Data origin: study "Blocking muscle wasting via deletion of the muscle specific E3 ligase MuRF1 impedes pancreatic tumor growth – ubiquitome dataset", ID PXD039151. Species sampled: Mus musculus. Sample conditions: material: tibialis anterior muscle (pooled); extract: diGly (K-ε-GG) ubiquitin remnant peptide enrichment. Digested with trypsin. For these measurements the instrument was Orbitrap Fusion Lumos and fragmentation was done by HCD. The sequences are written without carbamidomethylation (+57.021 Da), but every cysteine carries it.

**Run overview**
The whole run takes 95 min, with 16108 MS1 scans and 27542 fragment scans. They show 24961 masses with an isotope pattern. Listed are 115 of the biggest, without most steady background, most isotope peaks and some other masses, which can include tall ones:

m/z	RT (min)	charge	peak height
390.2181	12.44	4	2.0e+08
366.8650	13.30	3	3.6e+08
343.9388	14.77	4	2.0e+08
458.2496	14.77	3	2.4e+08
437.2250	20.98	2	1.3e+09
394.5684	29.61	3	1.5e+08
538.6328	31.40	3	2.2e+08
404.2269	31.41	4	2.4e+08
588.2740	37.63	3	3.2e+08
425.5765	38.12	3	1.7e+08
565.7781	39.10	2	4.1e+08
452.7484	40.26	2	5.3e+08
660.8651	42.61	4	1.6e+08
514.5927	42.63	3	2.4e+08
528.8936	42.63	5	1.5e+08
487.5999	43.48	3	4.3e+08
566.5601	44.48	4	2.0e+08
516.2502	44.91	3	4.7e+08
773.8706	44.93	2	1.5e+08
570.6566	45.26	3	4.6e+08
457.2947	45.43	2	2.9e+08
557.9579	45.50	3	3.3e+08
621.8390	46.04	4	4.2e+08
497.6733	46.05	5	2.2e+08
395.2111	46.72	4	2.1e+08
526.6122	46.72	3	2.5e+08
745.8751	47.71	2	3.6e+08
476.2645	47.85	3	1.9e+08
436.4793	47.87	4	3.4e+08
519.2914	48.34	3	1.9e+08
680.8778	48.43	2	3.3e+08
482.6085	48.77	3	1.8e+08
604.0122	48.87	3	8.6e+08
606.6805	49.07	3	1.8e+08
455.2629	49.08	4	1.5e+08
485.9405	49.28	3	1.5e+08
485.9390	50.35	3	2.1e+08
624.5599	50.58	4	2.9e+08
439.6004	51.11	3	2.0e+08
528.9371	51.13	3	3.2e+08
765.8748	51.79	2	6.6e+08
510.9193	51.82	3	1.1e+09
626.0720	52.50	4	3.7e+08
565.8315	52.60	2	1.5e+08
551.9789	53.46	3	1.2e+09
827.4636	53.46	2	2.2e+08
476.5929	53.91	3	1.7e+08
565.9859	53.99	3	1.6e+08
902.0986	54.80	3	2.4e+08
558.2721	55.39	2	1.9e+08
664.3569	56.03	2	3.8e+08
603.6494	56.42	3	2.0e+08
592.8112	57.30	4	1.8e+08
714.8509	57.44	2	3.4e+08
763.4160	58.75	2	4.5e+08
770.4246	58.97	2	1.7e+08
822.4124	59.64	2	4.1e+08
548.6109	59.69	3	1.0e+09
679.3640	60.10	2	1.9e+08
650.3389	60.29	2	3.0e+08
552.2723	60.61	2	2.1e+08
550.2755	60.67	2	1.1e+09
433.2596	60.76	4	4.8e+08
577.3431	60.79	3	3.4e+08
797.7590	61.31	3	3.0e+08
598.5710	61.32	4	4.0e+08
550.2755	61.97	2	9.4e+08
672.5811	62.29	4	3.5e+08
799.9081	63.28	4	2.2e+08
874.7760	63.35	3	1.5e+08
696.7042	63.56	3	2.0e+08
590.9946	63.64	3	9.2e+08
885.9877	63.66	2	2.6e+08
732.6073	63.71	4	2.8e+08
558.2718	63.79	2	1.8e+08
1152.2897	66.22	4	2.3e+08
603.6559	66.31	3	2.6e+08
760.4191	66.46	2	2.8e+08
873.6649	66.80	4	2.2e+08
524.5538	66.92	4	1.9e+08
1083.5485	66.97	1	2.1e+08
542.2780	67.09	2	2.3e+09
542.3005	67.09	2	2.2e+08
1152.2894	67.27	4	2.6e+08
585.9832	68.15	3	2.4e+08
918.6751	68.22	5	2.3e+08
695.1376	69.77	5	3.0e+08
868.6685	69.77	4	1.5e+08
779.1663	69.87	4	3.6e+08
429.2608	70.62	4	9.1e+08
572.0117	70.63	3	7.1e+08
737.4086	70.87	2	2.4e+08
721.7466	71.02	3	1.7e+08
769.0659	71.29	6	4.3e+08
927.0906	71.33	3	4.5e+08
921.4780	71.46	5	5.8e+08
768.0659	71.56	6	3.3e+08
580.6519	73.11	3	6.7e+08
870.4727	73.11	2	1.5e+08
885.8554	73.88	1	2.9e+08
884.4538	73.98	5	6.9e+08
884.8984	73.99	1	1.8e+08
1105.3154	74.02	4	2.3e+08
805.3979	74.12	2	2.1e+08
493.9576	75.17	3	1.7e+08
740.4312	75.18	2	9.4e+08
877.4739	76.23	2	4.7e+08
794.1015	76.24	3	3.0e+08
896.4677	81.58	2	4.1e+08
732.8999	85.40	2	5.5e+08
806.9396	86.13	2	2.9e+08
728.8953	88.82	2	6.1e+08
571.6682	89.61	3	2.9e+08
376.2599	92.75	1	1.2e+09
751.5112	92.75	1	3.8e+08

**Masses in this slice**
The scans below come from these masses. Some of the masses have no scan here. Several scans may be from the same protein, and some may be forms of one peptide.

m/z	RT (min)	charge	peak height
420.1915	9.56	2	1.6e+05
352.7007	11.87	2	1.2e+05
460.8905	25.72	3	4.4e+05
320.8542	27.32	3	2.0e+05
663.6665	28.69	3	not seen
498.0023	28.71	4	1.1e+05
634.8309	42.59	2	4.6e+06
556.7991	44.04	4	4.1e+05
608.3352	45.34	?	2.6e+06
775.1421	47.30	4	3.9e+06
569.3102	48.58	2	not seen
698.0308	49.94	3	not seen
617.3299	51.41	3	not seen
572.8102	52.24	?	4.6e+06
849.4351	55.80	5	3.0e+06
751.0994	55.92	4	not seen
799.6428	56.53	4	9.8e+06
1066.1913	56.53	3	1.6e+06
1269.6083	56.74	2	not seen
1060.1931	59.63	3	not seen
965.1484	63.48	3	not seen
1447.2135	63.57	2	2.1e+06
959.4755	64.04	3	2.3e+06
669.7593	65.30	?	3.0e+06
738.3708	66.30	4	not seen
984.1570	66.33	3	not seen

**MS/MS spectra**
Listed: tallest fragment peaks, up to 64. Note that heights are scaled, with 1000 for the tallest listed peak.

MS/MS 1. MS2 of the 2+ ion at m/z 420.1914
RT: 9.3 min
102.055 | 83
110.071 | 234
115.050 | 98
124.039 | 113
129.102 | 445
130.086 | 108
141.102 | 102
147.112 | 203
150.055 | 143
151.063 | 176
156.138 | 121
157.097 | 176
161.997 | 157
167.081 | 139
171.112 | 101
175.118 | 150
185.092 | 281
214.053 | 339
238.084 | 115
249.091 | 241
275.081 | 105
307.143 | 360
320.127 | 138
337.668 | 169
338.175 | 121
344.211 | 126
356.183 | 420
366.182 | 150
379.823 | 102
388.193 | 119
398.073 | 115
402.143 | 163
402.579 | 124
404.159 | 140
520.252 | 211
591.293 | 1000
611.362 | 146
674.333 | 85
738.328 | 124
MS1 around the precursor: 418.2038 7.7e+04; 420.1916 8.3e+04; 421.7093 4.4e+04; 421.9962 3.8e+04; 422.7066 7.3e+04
Sequences that fit:
1. TM[+15.9949]AVNCK 99%
Marked peaks:
y1	147.112
y2	307.143
y4	520.252
y5	591.293
y6	738.328
b2	249.091
b3	320.127
y1-H2O	129.102
y1-NH3	130.086
y3-NH3	404.159
y6-CH4SO	674.333
b2-CH4SO	185.092
prec-CH4SO 2+	388.193

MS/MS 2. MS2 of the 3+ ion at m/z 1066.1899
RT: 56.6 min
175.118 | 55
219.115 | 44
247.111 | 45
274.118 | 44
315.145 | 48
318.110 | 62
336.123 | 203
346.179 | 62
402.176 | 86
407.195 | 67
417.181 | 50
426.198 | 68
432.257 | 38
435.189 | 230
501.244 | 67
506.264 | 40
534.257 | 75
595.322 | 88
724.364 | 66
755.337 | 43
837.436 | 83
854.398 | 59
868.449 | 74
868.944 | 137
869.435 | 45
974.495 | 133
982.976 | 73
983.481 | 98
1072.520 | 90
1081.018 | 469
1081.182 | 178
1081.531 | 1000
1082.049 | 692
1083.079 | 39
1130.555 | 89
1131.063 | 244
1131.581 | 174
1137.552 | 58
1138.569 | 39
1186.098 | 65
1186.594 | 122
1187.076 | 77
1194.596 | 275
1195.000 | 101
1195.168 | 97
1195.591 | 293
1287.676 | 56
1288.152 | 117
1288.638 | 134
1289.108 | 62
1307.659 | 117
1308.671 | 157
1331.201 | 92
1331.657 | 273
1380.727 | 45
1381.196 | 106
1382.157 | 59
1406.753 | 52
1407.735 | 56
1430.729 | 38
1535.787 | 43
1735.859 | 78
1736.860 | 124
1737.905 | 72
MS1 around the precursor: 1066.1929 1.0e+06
Sequences that fit:
1. STM[+15.9949]VVSWQVPVNDGGSQ[+0.9840]VIGYHLEYKER isolated at M+1 75%
2. STM[+15.9949]VVSWQVPVN[+0.9840]DGGSQVIGYHLEYKER isolated at M+1 10%
3. none of these 15%
Marked peaks for the leading candidate:
y1	175.118
y3	432.257
y4	595.322
y5	724.364
y6	837.436
y7	974.495
y8	1137.552
y9	1194.596
y10	1307.659
y11	1406.753
y12	1535.787
y15	1736.860
y15 2+	868.944
y17 2+	983.481
y19 2+	1081.531
y20 2+	1131.063
y22 2+	1288.152
y23 2+	1331.657
y24 2+	1381.196
y25 2+	1430.729
b3	336.123
b4	435.189
b5	534.257
y19-H2O 2+	1072.520
y21-H2O 2+	1186.098
y21-NH3 2+	1186.594
b3-H2O	318.110
b4-H2O	417.181
a4	407.195
a5	506.264
internal M[+15.9949]V-CO	219.115
internal M[+15.9949]V	247.111
internal SW	274.118
internal WQ	315.145
internal M[+15.9949]VV	346.179
internal SWQ	402.176
internal PVND	426.198
internal VSWQ	501.244
y9 isotope	1195.591
y10 isotope	1308.671

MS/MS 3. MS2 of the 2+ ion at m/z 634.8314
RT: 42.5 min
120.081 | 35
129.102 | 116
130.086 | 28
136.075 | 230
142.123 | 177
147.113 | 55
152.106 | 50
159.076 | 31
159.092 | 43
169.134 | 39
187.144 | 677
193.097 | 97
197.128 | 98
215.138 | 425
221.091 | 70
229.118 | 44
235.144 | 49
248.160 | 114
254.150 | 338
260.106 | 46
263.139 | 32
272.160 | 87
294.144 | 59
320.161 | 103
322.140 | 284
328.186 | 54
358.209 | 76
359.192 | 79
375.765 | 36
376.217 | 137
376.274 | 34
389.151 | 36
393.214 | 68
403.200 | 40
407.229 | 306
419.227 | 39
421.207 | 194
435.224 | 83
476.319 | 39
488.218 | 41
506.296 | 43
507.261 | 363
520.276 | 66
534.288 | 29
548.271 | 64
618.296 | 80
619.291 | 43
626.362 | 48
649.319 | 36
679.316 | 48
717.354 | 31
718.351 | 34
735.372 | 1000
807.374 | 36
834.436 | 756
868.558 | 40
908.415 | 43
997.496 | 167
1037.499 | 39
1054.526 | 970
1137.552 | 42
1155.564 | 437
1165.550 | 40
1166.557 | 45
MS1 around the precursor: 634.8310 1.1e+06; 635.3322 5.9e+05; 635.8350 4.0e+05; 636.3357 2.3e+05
Sequences that fit:
1. ITGYVVEMQTK 99%
Marked peaks:
y1	147.113
y2	248.160
y3	376.217
y4	507.261
y6	735.372
y7	834.436
y8	997.496
y9	1054.526
y10	1155.564
b2	215.138
b3	272.160
b4	435.224
b5	534.288
y1-H2O	129.102
y1-NH3	130.086
y3-H2O	358.209
y3-NH3	359.192
y5-H2O	618.296
y6-H2O	717.354
y6-NH3	718.351
y9-NH3	1037.499
y10-H2O	1137.552
b2-H2O	197.128
b3-H2O	254.150
a2	187.144
a4	407.229
a5	506.296
internal TG	159.076
internal GY-CO	193.097
internal GY	221.091
internal VE	229.118
internal YV-CO	235.144
internal MQ	260.106
internal YV	263.139
internal GYV	320.161
internal TGY	322.140
internal VVE	328.186
internal EMQ	389.151
internal GYVV	419.227
internal TGYV	421.207
internal VEMQ	488.218
Imm-Y	136.075

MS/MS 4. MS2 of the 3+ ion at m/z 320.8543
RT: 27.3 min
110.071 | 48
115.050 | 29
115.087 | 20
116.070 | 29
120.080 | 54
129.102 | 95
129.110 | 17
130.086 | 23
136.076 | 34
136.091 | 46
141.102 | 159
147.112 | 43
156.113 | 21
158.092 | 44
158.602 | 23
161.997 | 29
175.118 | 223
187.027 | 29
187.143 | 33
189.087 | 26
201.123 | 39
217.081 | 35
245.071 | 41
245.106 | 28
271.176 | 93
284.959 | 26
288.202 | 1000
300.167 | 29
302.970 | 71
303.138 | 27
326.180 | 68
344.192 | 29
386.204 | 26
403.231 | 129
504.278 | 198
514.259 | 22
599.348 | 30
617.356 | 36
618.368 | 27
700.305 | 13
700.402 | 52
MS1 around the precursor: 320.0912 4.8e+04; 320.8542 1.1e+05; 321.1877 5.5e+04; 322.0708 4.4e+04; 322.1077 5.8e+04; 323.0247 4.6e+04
Sequences that fit:
1. K[+114.0429]TLTDLR 95%
Marked peaks:
y1	175.118
y2	288.202
y3	403.231
y4	504.278
y5	617.356
b2	344.192
y1-NH3	158.092
y2-NH3	271.176
y2-NH3 2+	136.091
y3-NH3	386.204
y5-H2O	599.348
y6-H2O	700.402
b2-H2O	326.180
internal TD-CO	189.087
internal TD	217.081

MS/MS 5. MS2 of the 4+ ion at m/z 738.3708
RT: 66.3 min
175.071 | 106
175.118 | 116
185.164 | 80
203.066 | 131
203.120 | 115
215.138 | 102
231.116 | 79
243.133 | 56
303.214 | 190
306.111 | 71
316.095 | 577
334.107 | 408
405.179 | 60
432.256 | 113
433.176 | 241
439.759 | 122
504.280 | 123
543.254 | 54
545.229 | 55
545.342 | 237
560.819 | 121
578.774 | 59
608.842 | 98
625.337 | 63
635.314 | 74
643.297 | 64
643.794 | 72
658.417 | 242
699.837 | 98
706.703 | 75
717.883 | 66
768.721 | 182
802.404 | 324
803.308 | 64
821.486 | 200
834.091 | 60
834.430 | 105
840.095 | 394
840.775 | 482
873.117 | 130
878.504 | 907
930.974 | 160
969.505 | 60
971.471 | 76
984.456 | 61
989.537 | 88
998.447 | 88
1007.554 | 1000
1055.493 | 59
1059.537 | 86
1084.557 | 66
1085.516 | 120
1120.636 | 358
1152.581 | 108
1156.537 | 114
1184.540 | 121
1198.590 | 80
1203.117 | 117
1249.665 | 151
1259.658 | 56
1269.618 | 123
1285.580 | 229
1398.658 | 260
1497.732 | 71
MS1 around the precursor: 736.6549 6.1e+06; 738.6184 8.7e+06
Sequences that fit:
1. DSMVLTWTRPVDDGGAEIEGYILEKR 99%
Marked peaks:
y1	175.118
y2	303.214
y3	432.256
y4	545.342
y5	658.417
y6	821.486
y7	878.504
y7 2+	439.759
y8	1007.554
y8 2+	504.280
y9	1120.636
y9 2+	560.819
y10	1249.665
y10 2+	625.337
y13 2+	717.883
y17 2+	930.974
y19 2+	1059.537
y19 3+	706.703
y20 2+	1152.581
y20 3+	768.721
y21 2+	1203.117
y21 3+	802.404
y22 2+	1259.658
y22 3+	840.095
y23 3+	873.117
b2	203.066
b3	334.107
b4	433.176
y8-H2O	989.537
b3-H2O	316.095
b11-NH3	1269.618
b11-NH3 2+	635.314
a2	175.071
a3	306.111
a4	405.179
internal MV-CO	203.120
internal LT	215.138
internal MV	231.116
internal EI	243.133

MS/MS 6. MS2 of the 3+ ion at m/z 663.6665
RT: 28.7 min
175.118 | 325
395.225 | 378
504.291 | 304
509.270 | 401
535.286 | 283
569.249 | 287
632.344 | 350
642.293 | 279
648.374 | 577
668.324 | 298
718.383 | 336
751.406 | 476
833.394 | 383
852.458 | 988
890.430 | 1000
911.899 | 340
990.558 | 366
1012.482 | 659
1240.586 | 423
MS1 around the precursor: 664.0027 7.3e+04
Sequences that fit:
1. KAYATITNNCTK[+114.0429]NTFK 99%
Marked peaks:
y3	395.225
y4	509.270
y5	751.406
y6	852.458
y7	1012.482
y9	1240.586
b5	535.286
b6	648.374

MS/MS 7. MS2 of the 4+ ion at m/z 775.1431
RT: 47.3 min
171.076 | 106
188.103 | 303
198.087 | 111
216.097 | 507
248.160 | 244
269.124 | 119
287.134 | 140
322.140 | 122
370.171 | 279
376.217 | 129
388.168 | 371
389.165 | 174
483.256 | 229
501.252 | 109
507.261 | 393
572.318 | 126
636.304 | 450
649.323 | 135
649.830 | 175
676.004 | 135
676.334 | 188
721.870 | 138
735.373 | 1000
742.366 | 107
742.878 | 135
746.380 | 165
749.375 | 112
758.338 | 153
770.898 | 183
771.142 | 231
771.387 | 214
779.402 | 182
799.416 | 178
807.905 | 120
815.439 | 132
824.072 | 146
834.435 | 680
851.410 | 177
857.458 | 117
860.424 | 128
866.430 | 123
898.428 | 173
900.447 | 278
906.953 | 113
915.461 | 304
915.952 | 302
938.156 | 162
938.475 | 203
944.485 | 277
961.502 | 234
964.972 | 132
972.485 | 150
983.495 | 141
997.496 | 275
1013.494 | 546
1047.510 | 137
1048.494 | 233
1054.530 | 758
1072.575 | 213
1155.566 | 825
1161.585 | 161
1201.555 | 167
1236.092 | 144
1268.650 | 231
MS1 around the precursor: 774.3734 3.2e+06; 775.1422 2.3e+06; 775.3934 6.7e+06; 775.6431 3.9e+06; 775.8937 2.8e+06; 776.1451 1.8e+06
Compared with scan 3, the neutral mass is about 1828.90 Da heavier. Shared peaks include scan 3's y2, y3, y4, y6, y7, y8, y9 and y10.
Sequences that fit:
1. NTATIKWEKPESDGGSKITGYVVEMQTK 99%
Marked peaks:
y2	248.160
y3	376.217
y4	507.261
y5	636.304
y6	735.373
y7	834.435
y8	997.496
y9	1054.530
y10	1155.566
y11	1268.650
y14 2+	770.898
y15 2+	799.416
y17 2+	900.447
y18 2+	964.972
y19 2+	1013.494
y19 3+	676.004
y23 3+	866.430
y26 3+	961.502
b2	216.097
b3	287.134
b7	815.439
b8	944.485
b9	1072.575
b11 2+	649.830
b15 2+	807.905
b16 2+	851.410
b17 2+	915.461
b2-H2O	198.087
b3-H2O	269.124
b4-H2O	370.171
b5-H2O	483.256
b13-NH3 2+	742.366
b17-NH3 2+	906.953
a2	188.103
internal TGY	322.140
internal KWEK	572.318
y19 3+ isotope	676.334

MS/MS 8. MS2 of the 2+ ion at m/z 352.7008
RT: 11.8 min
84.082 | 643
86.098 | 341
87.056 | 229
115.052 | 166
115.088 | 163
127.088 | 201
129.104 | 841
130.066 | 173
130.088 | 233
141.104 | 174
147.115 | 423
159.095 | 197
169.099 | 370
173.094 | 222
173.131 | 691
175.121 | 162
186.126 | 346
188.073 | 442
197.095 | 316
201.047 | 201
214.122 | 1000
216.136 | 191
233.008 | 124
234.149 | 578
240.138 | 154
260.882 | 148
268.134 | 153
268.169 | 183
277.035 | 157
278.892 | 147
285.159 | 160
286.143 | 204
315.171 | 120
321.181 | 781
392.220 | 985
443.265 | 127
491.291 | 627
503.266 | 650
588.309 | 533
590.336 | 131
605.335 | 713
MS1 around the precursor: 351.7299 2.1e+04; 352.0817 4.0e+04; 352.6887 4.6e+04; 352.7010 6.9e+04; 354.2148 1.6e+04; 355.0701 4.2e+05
Sequences that fit:
1. VNVASSK 99%
Marked peaks:
y1	147.115
y2	234.149
y3	321.181
y4	392.220
y5	491.291
y6	605.335
b2	214.122
y1-H2O	129.104
y1-NH3	130.088
y2-H2O	216.136
y6-NH3	588.309
b2-NH3	197.095
a2	186.126
internal NVA	285.159
Imm-K-NH3	84.082
Imm-N	87.056

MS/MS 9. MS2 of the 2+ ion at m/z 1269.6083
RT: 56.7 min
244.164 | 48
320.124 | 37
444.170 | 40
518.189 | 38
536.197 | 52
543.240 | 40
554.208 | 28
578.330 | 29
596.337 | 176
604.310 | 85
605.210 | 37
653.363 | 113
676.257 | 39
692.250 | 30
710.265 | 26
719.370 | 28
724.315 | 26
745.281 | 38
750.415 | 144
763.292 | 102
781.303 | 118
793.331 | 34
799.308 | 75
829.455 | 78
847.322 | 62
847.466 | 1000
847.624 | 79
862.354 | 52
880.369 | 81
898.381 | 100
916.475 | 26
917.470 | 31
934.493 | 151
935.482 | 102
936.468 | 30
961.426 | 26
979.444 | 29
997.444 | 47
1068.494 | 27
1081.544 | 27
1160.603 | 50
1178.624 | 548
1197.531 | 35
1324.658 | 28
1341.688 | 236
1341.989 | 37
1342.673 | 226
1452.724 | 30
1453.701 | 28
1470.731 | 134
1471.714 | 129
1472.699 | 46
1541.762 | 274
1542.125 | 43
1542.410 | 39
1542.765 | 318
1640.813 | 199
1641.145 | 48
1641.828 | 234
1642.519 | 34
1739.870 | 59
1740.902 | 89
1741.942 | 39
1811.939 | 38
Sequences that fit:
1. SSYSESSAVVAEYPFSPPGPPGTPK 99%
Marked peaks:
y2	244.164
y6	596.337
y7	653.363
y8	750.415
y9	847.466
y10	934.493
y12	1178.624
y13	1341.688
y14	1470.731
y15	1541.762
y16	1640.813
y17	1739.870
b5	554.208
b8	799.308
b9	898.381
b10	997.444
b11	1068.494
b12	1197.531
y6-H2O	578.330
y9-H2O	829.455
y10-H2O	916.475
y10-NH3	917.470
y12-H2O	1160.603
y13-NH3	1324.658
y14-H2O	1452.724
y14-NH3	1453.701
b3-H2O	320.124
b5-H2O	536.197
b7-H2O	710.265
b8-H2O	781.303
b9-H2O	880.369
b10-H2O	979.444
y15 isotope	1542.765
y16 isotope	1641.828

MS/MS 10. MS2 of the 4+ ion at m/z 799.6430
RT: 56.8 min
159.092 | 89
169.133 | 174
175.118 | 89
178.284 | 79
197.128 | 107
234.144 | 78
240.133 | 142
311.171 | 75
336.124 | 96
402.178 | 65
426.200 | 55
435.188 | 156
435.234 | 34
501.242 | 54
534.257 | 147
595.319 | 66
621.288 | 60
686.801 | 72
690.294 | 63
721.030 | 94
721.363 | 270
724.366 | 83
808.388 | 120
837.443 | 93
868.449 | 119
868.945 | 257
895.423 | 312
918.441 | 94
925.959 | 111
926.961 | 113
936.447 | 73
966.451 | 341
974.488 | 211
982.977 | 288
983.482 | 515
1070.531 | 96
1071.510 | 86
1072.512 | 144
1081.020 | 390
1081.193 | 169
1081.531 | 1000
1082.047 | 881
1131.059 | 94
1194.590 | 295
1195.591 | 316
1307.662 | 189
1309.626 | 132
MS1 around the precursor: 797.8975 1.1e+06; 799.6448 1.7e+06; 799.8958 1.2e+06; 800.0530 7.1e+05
Sequences that fit:
1. STM[+15.9949]VVSWQVPVN[+0.9840]DGGSQVIGYHLEYKER 60%
2. STM[+15.9949]VVSWQVPVNDGGSQVIGYHLEYKER isolated at M+1 15%
3. STM[+15.9949]VVSWQVPVNDGGSQ[+0.9840]VIGYHLEYKER 10%
4. STM[+15.9949]VVSWQ[+0.9840]VPVNDGGSQVIGYHLEYKER 5%
Marked peaks for the leading candidate:
y1	175.118
y4	595.319
y5	724.366
y6	837.443
y7	974.488
y9	1194.590
y10	1307.662
y15 2+	868.449
y16 2+	925.959
y17 2+	983.482
y19 2+	1081.531
y19 3+	721.363
y20 2+	1131.059
b3	336.124
b4	435.188
b5	534.257
b6	621.288
y19-H2O 2+	1072.512
internal VP-CO	169.133
internal VP	197.128
internal SWQ	402.178
internal VSWQ	501.242
Imm-W	159.092
y9 isotope	1195.591

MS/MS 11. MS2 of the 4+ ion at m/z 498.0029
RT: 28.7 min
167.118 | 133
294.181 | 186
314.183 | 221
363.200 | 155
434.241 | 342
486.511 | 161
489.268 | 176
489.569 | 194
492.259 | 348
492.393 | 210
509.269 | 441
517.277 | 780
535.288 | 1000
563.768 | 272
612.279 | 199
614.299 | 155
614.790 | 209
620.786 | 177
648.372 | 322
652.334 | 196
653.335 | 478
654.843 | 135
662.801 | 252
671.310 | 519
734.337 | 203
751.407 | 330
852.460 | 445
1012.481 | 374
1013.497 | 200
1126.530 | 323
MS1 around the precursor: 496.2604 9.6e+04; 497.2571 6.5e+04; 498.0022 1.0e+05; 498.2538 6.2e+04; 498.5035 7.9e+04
The same neutral mass as scan 6, in a different charge state and at about the same time. Recurring here: scan 6's b5, b6, y4, y5, y6 and y7.
Sequences that fit:
1. KAYATITNNCTK[+114.0429]NTFK 99%
Marked peaks:
y2	294.181
y4	509.269
y5	751.407
y6	852.460
y7	1012.481
y8	1126.530
y8 2+	563.768
y9 2+	620.786
y10 2+	671.310
b3	363.200
b4	434.241
b5	535.288
b6	648.372
y9-NH3 2+	612.279
y10-NH3 2+	662.801
b5-H2O	517.277

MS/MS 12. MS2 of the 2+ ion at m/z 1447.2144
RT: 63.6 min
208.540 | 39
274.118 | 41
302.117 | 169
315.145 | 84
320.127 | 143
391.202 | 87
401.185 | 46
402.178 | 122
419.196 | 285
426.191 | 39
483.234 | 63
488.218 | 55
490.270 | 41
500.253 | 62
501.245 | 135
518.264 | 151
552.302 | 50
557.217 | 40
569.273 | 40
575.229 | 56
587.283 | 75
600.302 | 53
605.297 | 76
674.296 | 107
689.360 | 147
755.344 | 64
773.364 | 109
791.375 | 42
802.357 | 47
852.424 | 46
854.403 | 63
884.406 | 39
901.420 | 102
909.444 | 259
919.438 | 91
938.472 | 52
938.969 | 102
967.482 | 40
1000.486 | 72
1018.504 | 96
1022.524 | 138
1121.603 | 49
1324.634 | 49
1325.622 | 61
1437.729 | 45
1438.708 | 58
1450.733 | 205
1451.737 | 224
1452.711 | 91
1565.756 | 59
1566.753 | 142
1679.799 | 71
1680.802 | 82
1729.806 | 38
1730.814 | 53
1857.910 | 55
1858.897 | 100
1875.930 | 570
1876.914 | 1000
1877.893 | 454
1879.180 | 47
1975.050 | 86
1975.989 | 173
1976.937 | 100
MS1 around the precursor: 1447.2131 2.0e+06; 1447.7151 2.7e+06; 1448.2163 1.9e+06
Sequences that fit:
1. STMVVSWQVPVNDGGSQVIGYHLEYK 99%
Marked peaks:
y4	552.302
y5	689.360
y6	852.424
y7	909.444
y8	1022.524
y9	1121.603
y13	1450.733
y14	1565.756
y15	1679.799
y17	1875.930
y17 2+	938.472
b3	320.127
b4	419.196
b5	518.264
b6	605.297
b7	791.375
b8	919.438
b9	1018.504
y17-H2O	1857.910
y17-NH3	1858.897
b3-H2O	302.117
b4-H2O	401.185
b5-H2O	500.253
b6-H2O	587.283
b7-H2O	773.364
b8-H2O	901.420
b9-H2O	1000.486
a4	391.202
a5	490.270
prec-NH3 2+	1438.708
internal SW	274.118
internal WQ	315.145
internal SWQ	402.178
internal VSWQ	501.245
y17 2+ isotope	938.969
y13 isotope	1451.737
y15 isotope	1680.802

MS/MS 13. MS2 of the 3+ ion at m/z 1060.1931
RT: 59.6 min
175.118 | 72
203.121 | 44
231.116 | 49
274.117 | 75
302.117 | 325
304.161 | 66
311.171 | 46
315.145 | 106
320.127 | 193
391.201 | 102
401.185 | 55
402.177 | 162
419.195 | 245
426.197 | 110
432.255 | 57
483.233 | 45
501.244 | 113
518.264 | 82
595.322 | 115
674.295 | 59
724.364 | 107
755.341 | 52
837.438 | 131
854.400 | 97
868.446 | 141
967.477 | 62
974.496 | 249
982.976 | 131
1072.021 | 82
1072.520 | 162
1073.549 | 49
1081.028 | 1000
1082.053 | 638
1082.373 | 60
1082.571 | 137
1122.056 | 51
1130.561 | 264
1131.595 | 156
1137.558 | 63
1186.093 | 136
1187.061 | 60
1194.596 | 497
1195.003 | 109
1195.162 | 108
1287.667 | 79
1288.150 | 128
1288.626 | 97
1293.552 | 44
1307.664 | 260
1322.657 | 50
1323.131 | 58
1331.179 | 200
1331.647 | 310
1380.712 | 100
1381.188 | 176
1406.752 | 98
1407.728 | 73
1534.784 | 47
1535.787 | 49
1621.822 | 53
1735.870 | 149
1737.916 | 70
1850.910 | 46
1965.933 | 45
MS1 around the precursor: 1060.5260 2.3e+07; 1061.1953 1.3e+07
Against scan 12, the neutral mass is about 285.14 Da heavier. The peaks in common include scan 12's b3, b4 and b5. Shifted by that mass: that scan's y4 to 837.438 (y6 here), y5 to 974.496 (y7 here), y6 to 1137.558 (y8 here), y7 to 1194.596 (y9 here), y8 to 1307.664 (y10 here).
Sequences that fit:
1. STMVVSWQVPVNDGGSQVIGYHLEYKER 99%
Marked peaks:
y1	175.118
y2	304.161
y3	432.255
y4	595.322
y5	724.364
y6	837.438
y7	974.496
y8	1137.558
y9	1194.596
y10	1307.664
y11	1406.752
y12	1534.784
y13	1621.822
y15	1735.870
y15 2+	868.446
y16	1850.910
y17 2+	982.976
y19 2+	1081.028
y20 2+	1130.561
y23 2+	1331.179
y24 2+	1380.712
b3	320.127
b4	419.195
b5	518.264
y19-H2O 2+	1072.021
y19-NH3 2+	1072.520
y20-NH3 2+	1122.056
y21-NH3 2+	1186.093
y23-NH3 2+	1322.657
b3-H2O	302.117
b4-H2O	401.185
a4	391.201
internal MV-CO	203.121
internal MV	231.116
internal SW	274.117
internal PVN	311.171
internal WQ	315.145
internal SWQ	402.177
internal PVND	426.197
internal VSWQ	501.244
y12 isotope	1535.787

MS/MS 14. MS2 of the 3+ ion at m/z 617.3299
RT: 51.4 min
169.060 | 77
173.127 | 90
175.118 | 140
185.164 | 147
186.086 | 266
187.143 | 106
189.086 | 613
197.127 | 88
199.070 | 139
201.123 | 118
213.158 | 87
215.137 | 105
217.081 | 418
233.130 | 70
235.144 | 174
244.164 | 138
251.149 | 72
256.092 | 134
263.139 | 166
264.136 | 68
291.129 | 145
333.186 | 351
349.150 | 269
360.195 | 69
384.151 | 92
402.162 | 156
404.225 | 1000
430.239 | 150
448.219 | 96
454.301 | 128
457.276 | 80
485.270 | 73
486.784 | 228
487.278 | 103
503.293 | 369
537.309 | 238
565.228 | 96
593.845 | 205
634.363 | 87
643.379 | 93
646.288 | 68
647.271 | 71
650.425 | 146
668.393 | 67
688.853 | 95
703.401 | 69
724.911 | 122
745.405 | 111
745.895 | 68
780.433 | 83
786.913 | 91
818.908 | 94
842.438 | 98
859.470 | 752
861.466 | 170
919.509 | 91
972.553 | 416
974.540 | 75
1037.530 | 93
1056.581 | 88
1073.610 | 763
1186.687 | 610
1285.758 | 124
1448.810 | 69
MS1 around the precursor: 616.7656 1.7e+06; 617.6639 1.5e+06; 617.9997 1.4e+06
Sequences that fit:
1. DTGQYVLTLK[+114.0429]NVAGTR 99%
Marked peaks:
y1	175.118
y3	333.186
y4	404.225
y5	503.293
y7	859.470
y7 2+	430.239
y8	972.553
y8 2+	486.784
y9	1073.610
y9 2+	537.309
y10	1186.687
y10 2+	593.845
y11	1285.758
y11 2+	643.379
y12	1448.810
y12 2+	724.911
b2	217.081
b4	402.162
b5	565.228
y7-NH3	842.438
y9-NH3	1056.581
y13-NH3 2+	780.433
b2-H2O	199.070
b3-H2O	256.092
b4-H2O	384.151
b6-H2O	646.288
b6-NH3	647.271
a2	189.086
internal VL-CO	185.164
internal GQ	186.086
internal LT-CO	187.143
internal LT-H2O	197.127
internal VL	213.158
internal LT	215.137
internal YV-CO	235.144
internal YV	263.139
internal GQY	349.150
internal GQYV	448.219
internal TLK[+114.0429]	457.276

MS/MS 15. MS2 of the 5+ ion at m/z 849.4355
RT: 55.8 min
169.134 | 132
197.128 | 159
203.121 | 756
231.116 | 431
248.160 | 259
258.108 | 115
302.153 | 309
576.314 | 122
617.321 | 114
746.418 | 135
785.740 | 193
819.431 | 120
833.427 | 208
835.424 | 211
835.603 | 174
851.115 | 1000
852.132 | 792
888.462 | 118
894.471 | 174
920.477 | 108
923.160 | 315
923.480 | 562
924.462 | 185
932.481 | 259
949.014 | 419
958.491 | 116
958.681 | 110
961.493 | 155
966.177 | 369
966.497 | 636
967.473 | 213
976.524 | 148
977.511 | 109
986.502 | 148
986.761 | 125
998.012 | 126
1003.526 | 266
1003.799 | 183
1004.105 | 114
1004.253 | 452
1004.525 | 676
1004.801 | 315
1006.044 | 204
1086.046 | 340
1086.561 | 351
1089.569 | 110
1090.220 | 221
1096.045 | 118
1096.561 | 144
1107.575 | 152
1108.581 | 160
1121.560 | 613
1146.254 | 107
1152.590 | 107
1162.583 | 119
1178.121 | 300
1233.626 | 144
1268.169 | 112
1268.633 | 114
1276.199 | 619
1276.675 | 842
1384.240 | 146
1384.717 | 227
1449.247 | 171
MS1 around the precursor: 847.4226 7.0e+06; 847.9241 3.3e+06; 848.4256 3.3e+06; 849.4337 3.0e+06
Sequences that fit:
1. VMAVNKYGIGEALESEPVIACNPYKRPGPPSTPEASAITK isolated at M+1 35%
2. none of these 65%
Marked peaks:
y2	248.160
y10	1004.525
y18 2+	949.014
y19 2+	1006.044
y20 2+	1086.046
y21 2+	1121.560
y22 2+	1178.121
y22 3+	785.740
y24 3+	851.115
y33 3+	1146.254
b2	231.116
b3	302.153
b9	976.524
b11	1162.583
b12	1233.626
b12 2+	617.321
y10-H2O	986.502
a2	203.121
internal GEA	258.108

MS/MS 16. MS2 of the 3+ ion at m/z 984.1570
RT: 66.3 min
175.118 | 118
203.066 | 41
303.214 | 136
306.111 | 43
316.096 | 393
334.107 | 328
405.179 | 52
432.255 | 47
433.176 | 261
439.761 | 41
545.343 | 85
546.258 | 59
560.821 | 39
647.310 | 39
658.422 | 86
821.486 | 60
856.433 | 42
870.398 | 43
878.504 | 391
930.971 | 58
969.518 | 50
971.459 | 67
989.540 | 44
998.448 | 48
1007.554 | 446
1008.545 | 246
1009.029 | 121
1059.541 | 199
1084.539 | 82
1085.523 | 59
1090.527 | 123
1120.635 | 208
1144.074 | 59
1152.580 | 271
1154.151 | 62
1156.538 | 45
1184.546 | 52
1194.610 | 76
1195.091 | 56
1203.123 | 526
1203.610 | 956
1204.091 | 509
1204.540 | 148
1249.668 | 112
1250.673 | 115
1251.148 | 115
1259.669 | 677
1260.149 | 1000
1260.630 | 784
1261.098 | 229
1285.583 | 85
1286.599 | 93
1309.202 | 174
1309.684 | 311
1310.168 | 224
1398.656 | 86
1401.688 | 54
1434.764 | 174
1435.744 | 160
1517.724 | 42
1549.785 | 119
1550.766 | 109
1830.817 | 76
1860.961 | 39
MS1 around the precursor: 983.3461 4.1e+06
Same neutral mass as scan 5, in a different charge state and at about the same time. Shared peaks include scan 5's y9, y9 2+, y10, y17 2+, y19 2+, y20 2+, y21 2+ and y22 2+.
Sequences that fit:
1. DSMVLTWTRPVDDGGAEIEGYILEKR 99%
Marked peaks:
y1	175.118
y2	303.214
y3	432.255
y4	545.343
y5	658.422
y6	821.486
y7	878.504
y7 2+	439.761
y8	1007.554
y9	1120.635
y9 2+	560.821
y10	1249.668
y13	1434.764
y14	1549.785
y17	1860.961
y17 2+	930.971
y18 2+	1009.029
y19 2+	1059.541
y20 2+	1152.580
y21 2+	1203.123
y22 2+	1259.669
y23 2+	1309.202
b2	203.066
b3	334.107
b4	433.176
b5	546.258
b6	647.310
b9	1090.527
b12	1401.688
b17	1830.817
y8-H2O	989.540
y20-NH3 2+	1144.074
y21-NH3 2+	1194.610
y22-NH3 2+	1251.148
b3-H2O	316.096
a3	306.111
a4	405.179
y10 isotope	1250.673

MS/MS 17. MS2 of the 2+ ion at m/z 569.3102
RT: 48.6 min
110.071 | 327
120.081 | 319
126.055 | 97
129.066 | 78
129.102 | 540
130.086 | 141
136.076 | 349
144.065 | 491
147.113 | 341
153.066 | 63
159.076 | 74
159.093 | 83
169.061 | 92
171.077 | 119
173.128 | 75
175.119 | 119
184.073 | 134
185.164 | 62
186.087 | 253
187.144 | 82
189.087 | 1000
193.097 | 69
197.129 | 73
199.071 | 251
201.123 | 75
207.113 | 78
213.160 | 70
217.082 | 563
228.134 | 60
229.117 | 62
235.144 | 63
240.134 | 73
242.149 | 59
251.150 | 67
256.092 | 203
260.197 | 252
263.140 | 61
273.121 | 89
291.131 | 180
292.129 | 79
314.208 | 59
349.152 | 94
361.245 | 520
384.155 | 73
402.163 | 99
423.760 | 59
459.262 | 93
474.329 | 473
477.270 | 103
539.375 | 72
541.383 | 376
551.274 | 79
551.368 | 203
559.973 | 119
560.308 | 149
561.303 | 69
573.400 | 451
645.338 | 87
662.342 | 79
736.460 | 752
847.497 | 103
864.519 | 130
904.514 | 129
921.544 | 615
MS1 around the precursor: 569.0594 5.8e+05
Against scan 14, the neutral mass is about 712.36 Da lighter. The peaks in common include that scan's b2 and b4. Moved by the same mass: scan 14's y7 to 147.113 (y1 here), y8 to 260.197 (y2 here), y9 to 361.245 (y3 here), y10 to 474.329 (y4 here), y11 to 573.400 (y5 here).
Sequences that fit:
1. DTGQYVLTLK 99%
Marked peaks:
y1	147.113
y2	260.197
y3	361.245
y4	474.329
y5	573.400
y6	736.460
y7	864.519
y8	921.544
b2	217.082
b4	402.163
y1-H2O	129.102
y1-NH3	130.086
y7-NH3	847.497
y7-H2O 2+	423.760
y8-NH3	904.514
b2-H2O	199.071
b3-H2O	256.092
b4-H2O	384.155
a2	189.087
prec-H2O 2+	560.308
internal TG	159.076
internal VL-CO	185.164
internal GQ	186.087
internal VL	213.160
internal YV-CO	235.144
internal YV	263.140
internal QY	292.129
internal VLT	314.208
internal GQY	349.152
internal YVLT	477.270
Imm-Y	136.076

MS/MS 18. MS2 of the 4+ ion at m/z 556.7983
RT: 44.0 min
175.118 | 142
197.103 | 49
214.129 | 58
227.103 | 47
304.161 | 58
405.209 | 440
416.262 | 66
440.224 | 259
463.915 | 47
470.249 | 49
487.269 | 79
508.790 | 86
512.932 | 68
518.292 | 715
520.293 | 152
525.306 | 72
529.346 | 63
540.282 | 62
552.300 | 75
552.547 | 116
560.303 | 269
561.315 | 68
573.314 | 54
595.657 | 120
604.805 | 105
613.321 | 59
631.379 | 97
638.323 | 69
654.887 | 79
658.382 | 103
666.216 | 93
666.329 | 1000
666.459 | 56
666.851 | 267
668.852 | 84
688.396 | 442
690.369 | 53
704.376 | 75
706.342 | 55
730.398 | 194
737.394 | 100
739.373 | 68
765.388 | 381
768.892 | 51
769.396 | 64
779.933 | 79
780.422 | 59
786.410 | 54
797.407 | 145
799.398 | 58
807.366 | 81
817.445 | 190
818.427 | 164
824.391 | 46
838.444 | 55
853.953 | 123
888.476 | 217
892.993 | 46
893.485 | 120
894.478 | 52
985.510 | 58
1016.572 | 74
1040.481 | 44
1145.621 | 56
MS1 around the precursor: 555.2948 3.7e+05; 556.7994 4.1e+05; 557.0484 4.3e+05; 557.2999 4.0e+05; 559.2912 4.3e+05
Sequences that fit:
1. GRPEPEVKWEKAEGILTER 99%
Marked peaks:
y1	175.118
y2	304.161
y3	405.209
y4	518.292
y5	631.379
y6	688.396
y7	817.445
y8	888.476
y9	1016.572
y9 2+	508.790
y10	1145.621
y10 2+	573.314
y12 2+	730.398
y12 3+	487.269
y13 2+	779.933
y13 3+	520.293
y15 2+	892.993
y15 3+	595.657
b2	214.129
b4	440.224
b6	666.329
b7	765.388
b8	893.485
b9 2+	540.282
b10 2+	604.805
b11 2+	668.852
b12 2+	704.376
b13 2+	768.892
b13 3+	512.932
b14 2+	797.407
b15 2+	853.953
b2-NH3	197.103
a6	638.323
a7	737.394
prec-H2O 4+	552.300
prec-NH3 4+	552.547
internal PE	227.103
b13 2+ isotope	769.396

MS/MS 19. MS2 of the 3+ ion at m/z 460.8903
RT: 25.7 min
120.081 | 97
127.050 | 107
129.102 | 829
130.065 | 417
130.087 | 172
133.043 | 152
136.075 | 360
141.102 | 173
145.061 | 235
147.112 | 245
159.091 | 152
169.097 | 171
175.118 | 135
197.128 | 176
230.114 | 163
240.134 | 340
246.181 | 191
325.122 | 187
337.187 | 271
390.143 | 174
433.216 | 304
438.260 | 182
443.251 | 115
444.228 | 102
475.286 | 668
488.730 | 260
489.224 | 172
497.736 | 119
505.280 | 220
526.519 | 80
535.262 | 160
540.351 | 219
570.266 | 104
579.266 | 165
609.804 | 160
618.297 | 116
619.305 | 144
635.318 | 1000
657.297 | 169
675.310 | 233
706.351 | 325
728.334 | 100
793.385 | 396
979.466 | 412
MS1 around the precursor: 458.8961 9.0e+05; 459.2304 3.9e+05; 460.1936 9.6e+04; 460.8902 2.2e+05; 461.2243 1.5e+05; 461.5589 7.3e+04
Sequences that fit:
1. GSEKWSACTQVK 99%
Marked peaks:
y1	147.112
y2	246.181
y4	475.286
y5	635.318
y6	706.351
y7	793.385
y8	979.466
b2	145.061
b6	675.310
y1-H2O	129.102
y1-NH3	130.087
y5-NH3	618.297
y10-H2O 2+	609.804
b2-H2O	127.050
b5-H2O	570.266
b6-H2O	657.297
b7-H2O	728.334
internal TQ	230.114
internal CTQ	390.143
Imm-C(cam)	133.043
Imm-W	159.091

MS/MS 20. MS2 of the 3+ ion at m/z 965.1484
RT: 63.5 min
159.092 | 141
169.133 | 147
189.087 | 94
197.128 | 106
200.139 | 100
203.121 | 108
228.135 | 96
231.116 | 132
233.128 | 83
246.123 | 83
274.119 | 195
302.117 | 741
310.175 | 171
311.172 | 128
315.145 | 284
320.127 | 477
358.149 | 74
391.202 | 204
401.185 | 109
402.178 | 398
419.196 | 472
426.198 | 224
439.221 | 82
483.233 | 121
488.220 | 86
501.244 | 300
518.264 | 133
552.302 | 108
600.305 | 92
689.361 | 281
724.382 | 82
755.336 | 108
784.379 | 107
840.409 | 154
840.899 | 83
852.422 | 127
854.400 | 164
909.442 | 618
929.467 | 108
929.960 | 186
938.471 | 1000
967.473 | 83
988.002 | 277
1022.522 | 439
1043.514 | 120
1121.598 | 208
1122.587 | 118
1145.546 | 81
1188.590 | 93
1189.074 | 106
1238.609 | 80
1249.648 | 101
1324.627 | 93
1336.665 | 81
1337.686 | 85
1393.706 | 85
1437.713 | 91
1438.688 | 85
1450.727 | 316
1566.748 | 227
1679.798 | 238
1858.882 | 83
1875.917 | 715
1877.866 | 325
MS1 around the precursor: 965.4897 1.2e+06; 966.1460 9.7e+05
The same neutral mass as scan 12, at another charge and at about the same time. Shared peaks include that scan's y6, y7, y8, y9, y13, y15, y17 and y17 2+.
Sequences that fit:
1. STMVVSWQVPVNDGGSQVIGYHLEYK 99%
Marked peaks:
y2	310.175
y3	439.221
y4	552.302
y5	689.361
y6	852.422
y7	909.442
y8	1022.522
y9	1121.598
y10	1249.648
y12	1393.706
y13	1450.727
y15	1679.798
y15 2+	840.409
y17	1875.917
y17 2+	938.471
y18 2+	988.002
y21 2+	1188.590
b2	189.087
b3	320.127
b4	419.196
b5	518.264
y17-NH3	1858.882
y17-H2O 2+	929.467
y17-NH3 2+	929.960
y19-NH3 2+	1043.514
b3-H2O	302.117
b4-H2O	401.185
a4	391.202
internal VP-CO	169.133
internal VP	197.128
internal QV-CO	200.139
internal MV-CO	203.121
internal QV	228.135
internal MV	231.116
internal SW-CO	246.123
internal SW	274.119
internal PVN	311.172
internal WQ	315.145
internal GYH	358.149
internal SWQ	402.178
internal PVND	426.198
internal VSWQ	501.244
Imm-W	159.092

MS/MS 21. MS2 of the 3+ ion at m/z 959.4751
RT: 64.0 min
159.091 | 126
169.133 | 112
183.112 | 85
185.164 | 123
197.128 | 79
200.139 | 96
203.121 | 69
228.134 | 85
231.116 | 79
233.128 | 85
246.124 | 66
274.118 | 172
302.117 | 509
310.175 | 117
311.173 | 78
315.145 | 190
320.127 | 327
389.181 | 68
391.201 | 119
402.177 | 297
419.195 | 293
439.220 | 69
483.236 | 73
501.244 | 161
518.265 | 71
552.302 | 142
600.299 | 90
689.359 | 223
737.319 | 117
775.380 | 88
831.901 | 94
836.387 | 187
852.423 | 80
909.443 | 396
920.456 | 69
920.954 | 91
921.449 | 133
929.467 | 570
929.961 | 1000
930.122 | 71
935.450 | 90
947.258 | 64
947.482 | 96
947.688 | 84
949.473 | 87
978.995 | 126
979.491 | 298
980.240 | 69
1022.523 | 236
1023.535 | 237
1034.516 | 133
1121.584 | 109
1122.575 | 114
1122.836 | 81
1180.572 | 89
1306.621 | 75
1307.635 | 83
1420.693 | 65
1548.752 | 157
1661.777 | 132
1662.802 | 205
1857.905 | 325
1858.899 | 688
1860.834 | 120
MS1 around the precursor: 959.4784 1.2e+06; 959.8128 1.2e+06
Sequences that fit:
1. STMVVSWQVPVNDGGSQ[-17.0265]VIGYHLEYK 25%
2. STMVVSWQVPVN[-17.0265]DGGSQVIGYHLEYK 10%
3. none of these 65%
Marked peaks for the leading candidate:
y2	310.175
y3	439.220
y4	552.302
y5	689.359
y6	852.423
y7	909.443
y8	1022.523
y9	1121.584
y14	1548.752
y15	1662.802
y15 2+	831.901
y17	1858.899
y17 2+	929.961
y18 2+	979.491
b3	320.127
b4	419.195
b5	518.265
y17-H2O 2+	920.954
y17-NH3 2+	921.449
y19-H2O 2+	1034.516
b3-H2O	302.117
a4	391.201
internal VP-CO	169.133
internal VP	197.128
internal QV-CO	200.139
internal MV-CO	203.121
internal QV	228.134
internal MV	231.116
internal SW-CO	246.124
internal SW	274.118
internal PVN	311.173
internal WQ	315.145
internal SWQ	402.177
internal VSWQ	501.244
Imm-W	159.091
y8 isotope	1023.535

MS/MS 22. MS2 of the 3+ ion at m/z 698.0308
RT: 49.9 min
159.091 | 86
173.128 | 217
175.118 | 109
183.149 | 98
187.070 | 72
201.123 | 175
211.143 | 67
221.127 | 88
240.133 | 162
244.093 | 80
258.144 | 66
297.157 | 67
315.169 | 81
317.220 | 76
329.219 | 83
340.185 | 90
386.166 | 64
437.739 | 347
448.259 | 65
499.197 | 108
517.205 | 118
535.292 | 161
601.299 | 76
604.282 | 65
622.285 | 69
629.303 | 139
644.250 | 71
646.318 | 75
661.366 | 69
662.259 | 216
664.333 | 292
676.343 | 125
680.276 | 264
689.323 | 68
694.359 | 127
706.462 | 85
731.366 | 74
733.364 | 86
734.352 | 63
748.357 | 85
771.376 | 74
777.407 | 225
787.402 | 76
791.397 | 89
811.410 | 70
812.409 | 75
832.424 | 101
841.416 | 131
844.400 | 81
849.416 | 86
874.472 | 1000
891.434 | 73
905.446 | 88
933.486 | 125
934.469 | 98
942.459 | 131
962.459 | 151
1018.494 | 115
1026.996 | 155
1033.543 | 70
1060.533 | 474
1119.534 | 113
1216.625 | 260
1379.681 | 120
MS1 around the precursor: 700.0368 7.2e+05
Sequences that fit:
1. VTGVNK[+114.0429]YGVGEPLESMAVK 99%
Marked peaks:
y3	317.220
y4	448.259
y5	535.292
y6	664.333
y7	777.407
y8	874.472
y8 2+	437.739
y10	1060.533
y12	1216.625
y13	1379.681
y14 2+	811.410
b2	201.123
b3	258.144
b8	933.486
y6-H2O	646.318
b3-H2O	240.133
b11-NH3 2+	601.299
a2	173.128
internal PL-CO	183.149
internal GE	187.070
internal PL	211.143
internal EPL	340.185

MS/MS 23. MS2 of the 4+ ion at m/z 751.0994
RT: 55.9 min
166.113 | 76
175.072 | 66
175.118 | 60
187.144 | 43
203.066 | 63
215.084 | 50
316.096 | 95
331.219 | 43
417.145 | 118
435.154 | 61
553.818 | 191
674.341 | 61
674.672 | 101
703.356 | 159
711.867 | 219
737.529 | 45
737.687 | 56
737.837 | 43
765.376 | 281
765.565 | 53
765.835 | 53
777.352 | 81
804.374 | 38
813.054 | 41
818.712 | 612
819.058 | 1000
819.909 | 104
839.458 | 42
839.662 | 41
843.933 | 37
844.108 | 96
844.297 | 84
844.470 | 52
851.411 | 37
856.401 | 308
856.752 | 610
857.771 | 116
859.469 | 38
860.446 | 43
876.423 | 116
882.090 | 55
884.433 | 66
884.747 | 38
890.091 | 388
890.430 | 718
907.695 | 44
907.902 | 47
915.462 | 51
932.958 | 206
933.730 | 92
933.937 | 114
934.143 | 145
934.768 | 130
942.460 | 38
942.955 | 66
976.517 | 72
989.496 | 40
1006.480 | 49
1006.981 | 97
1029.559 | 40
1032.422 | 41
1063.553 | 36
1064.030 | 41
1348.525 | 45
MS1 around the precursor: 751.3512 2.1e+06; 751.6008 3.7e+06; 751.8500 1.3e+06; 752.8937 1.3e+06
Sequences that fit:
1. DSMTLCWSRPETDGGSDISGYIIERR 99%
Marked peaks:
y1	175.118
y2	331.219
y2 2+	166.113
y9 2+	553.818
y13 2+	711.867
y15 2+	819.909
y16 2+	884.433
y17 2+	932.958
y18 3+	674.341
y19 3+	703.356
y20 3+	765.376
y21 3+	818.712
y22 3+	856.401
y23 3+	890.091
b2	203.066
b4	435.154
y8-NH3	976.517
b3-H2O	316.096
b4-H2O	417.145
a2	175.072
y18 3+ isotope	674.672
y23 3+ isotope	890.430

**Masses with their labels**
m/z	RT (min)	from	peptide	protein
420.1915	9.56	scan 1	TM[+15.9949]AVNCK	Ttn
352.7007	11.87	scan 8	VNVASSK	Ttn
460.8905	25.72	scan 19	GSEKWSACTQVK	Ttn
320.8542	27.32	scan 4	K[+114.0429]TLTDLR	Ttn
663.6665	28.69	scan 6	KAYATITNNCTK[+114.0429]NTFK	Ttn
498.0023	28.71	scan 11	KAYATITNNCTK[+114.0429]NTFK	Ttn
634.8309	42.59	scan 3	ITGYVVEMQTK	Ttn
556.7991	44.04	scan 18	GRPEPEVKWEKAEGILTER	Ttn
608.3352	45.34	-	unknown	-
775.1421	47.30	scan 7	NTATIKWEKPESDGGSKITGYVVEMQTK	Ttn
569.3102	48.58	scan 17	DTGQYVLTLK	Ttn
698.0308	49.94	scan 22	VTGVNK[+114.0429]YGVGEPLESMAVK	Ttn
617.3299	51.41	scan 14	DTGQYVLTLK[+114.0429]NVAGTR	Ttn
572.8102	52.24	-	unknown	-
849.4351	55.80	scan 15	VMAVNKYGIGEALESEPVIACNPYKRPGPPSTPEASAITK isolated at M+1 (only a guess)	Ttn, if the peptide is right
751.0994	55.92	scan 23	DSMTLCWSRPETDGGSDISGYIIERR	Ttn
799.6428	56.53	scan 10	STM[+15.9949]VVSWQVPVN[+0.9840]DGGSQVIGYHLEYKER (modification uncertain)	Ttn
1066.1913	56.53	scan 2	STM[+15.9949]VVSWQVPVNDGGSQ[+0.9840]VIGYHLEYKER isolated at M+1 (uncertain)	Ttn
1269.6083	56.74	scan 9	SSYSESSAVVAEYPFSPPGPPGTPK	Ttn
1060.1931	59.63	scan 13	STMVVSWQVPVNDGGSQVIGYHLEYKER	Ttn
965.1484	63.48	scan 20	STMVVSWQVPVNDGGSQVIGYHLEYK	Ttn
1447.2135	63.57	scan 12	STMVVSWQVPVNDGGSQVIGYHLEYK	Ttn
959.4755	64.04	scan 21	STMVVSWQVPVNDGGSQ[-17.0265]VIGYHLEYK (only a guess)	Ttn, if the peptide is right
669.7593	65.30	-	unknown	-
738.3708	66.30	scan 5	DSMVLTWTRPVDDGGAEIEGYILEKR	Ttn
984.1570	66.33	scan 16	DSMVLTWTRPVDDGGAEIEGYILEKR	Ttn

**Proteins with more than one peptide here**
- Scans 1, 2, 3, 4, 5, 6, 7, 8, 9, 10, 11, 12, 13, 14, 16, 17, 18, 19, 20, 22 and 23: 16 peptides of Titin (Ttn, A2ASS6). These scans cover residues 26705-26730, 26743-26749, 26922-26940, 27032-27047, 27099-27138, 27230-27236, 27359-27383, 27390-27417, 27645-27667, 27746-27764 and 27786-27811 of its 35213 residues. Scans 15 and 21 may belong here too.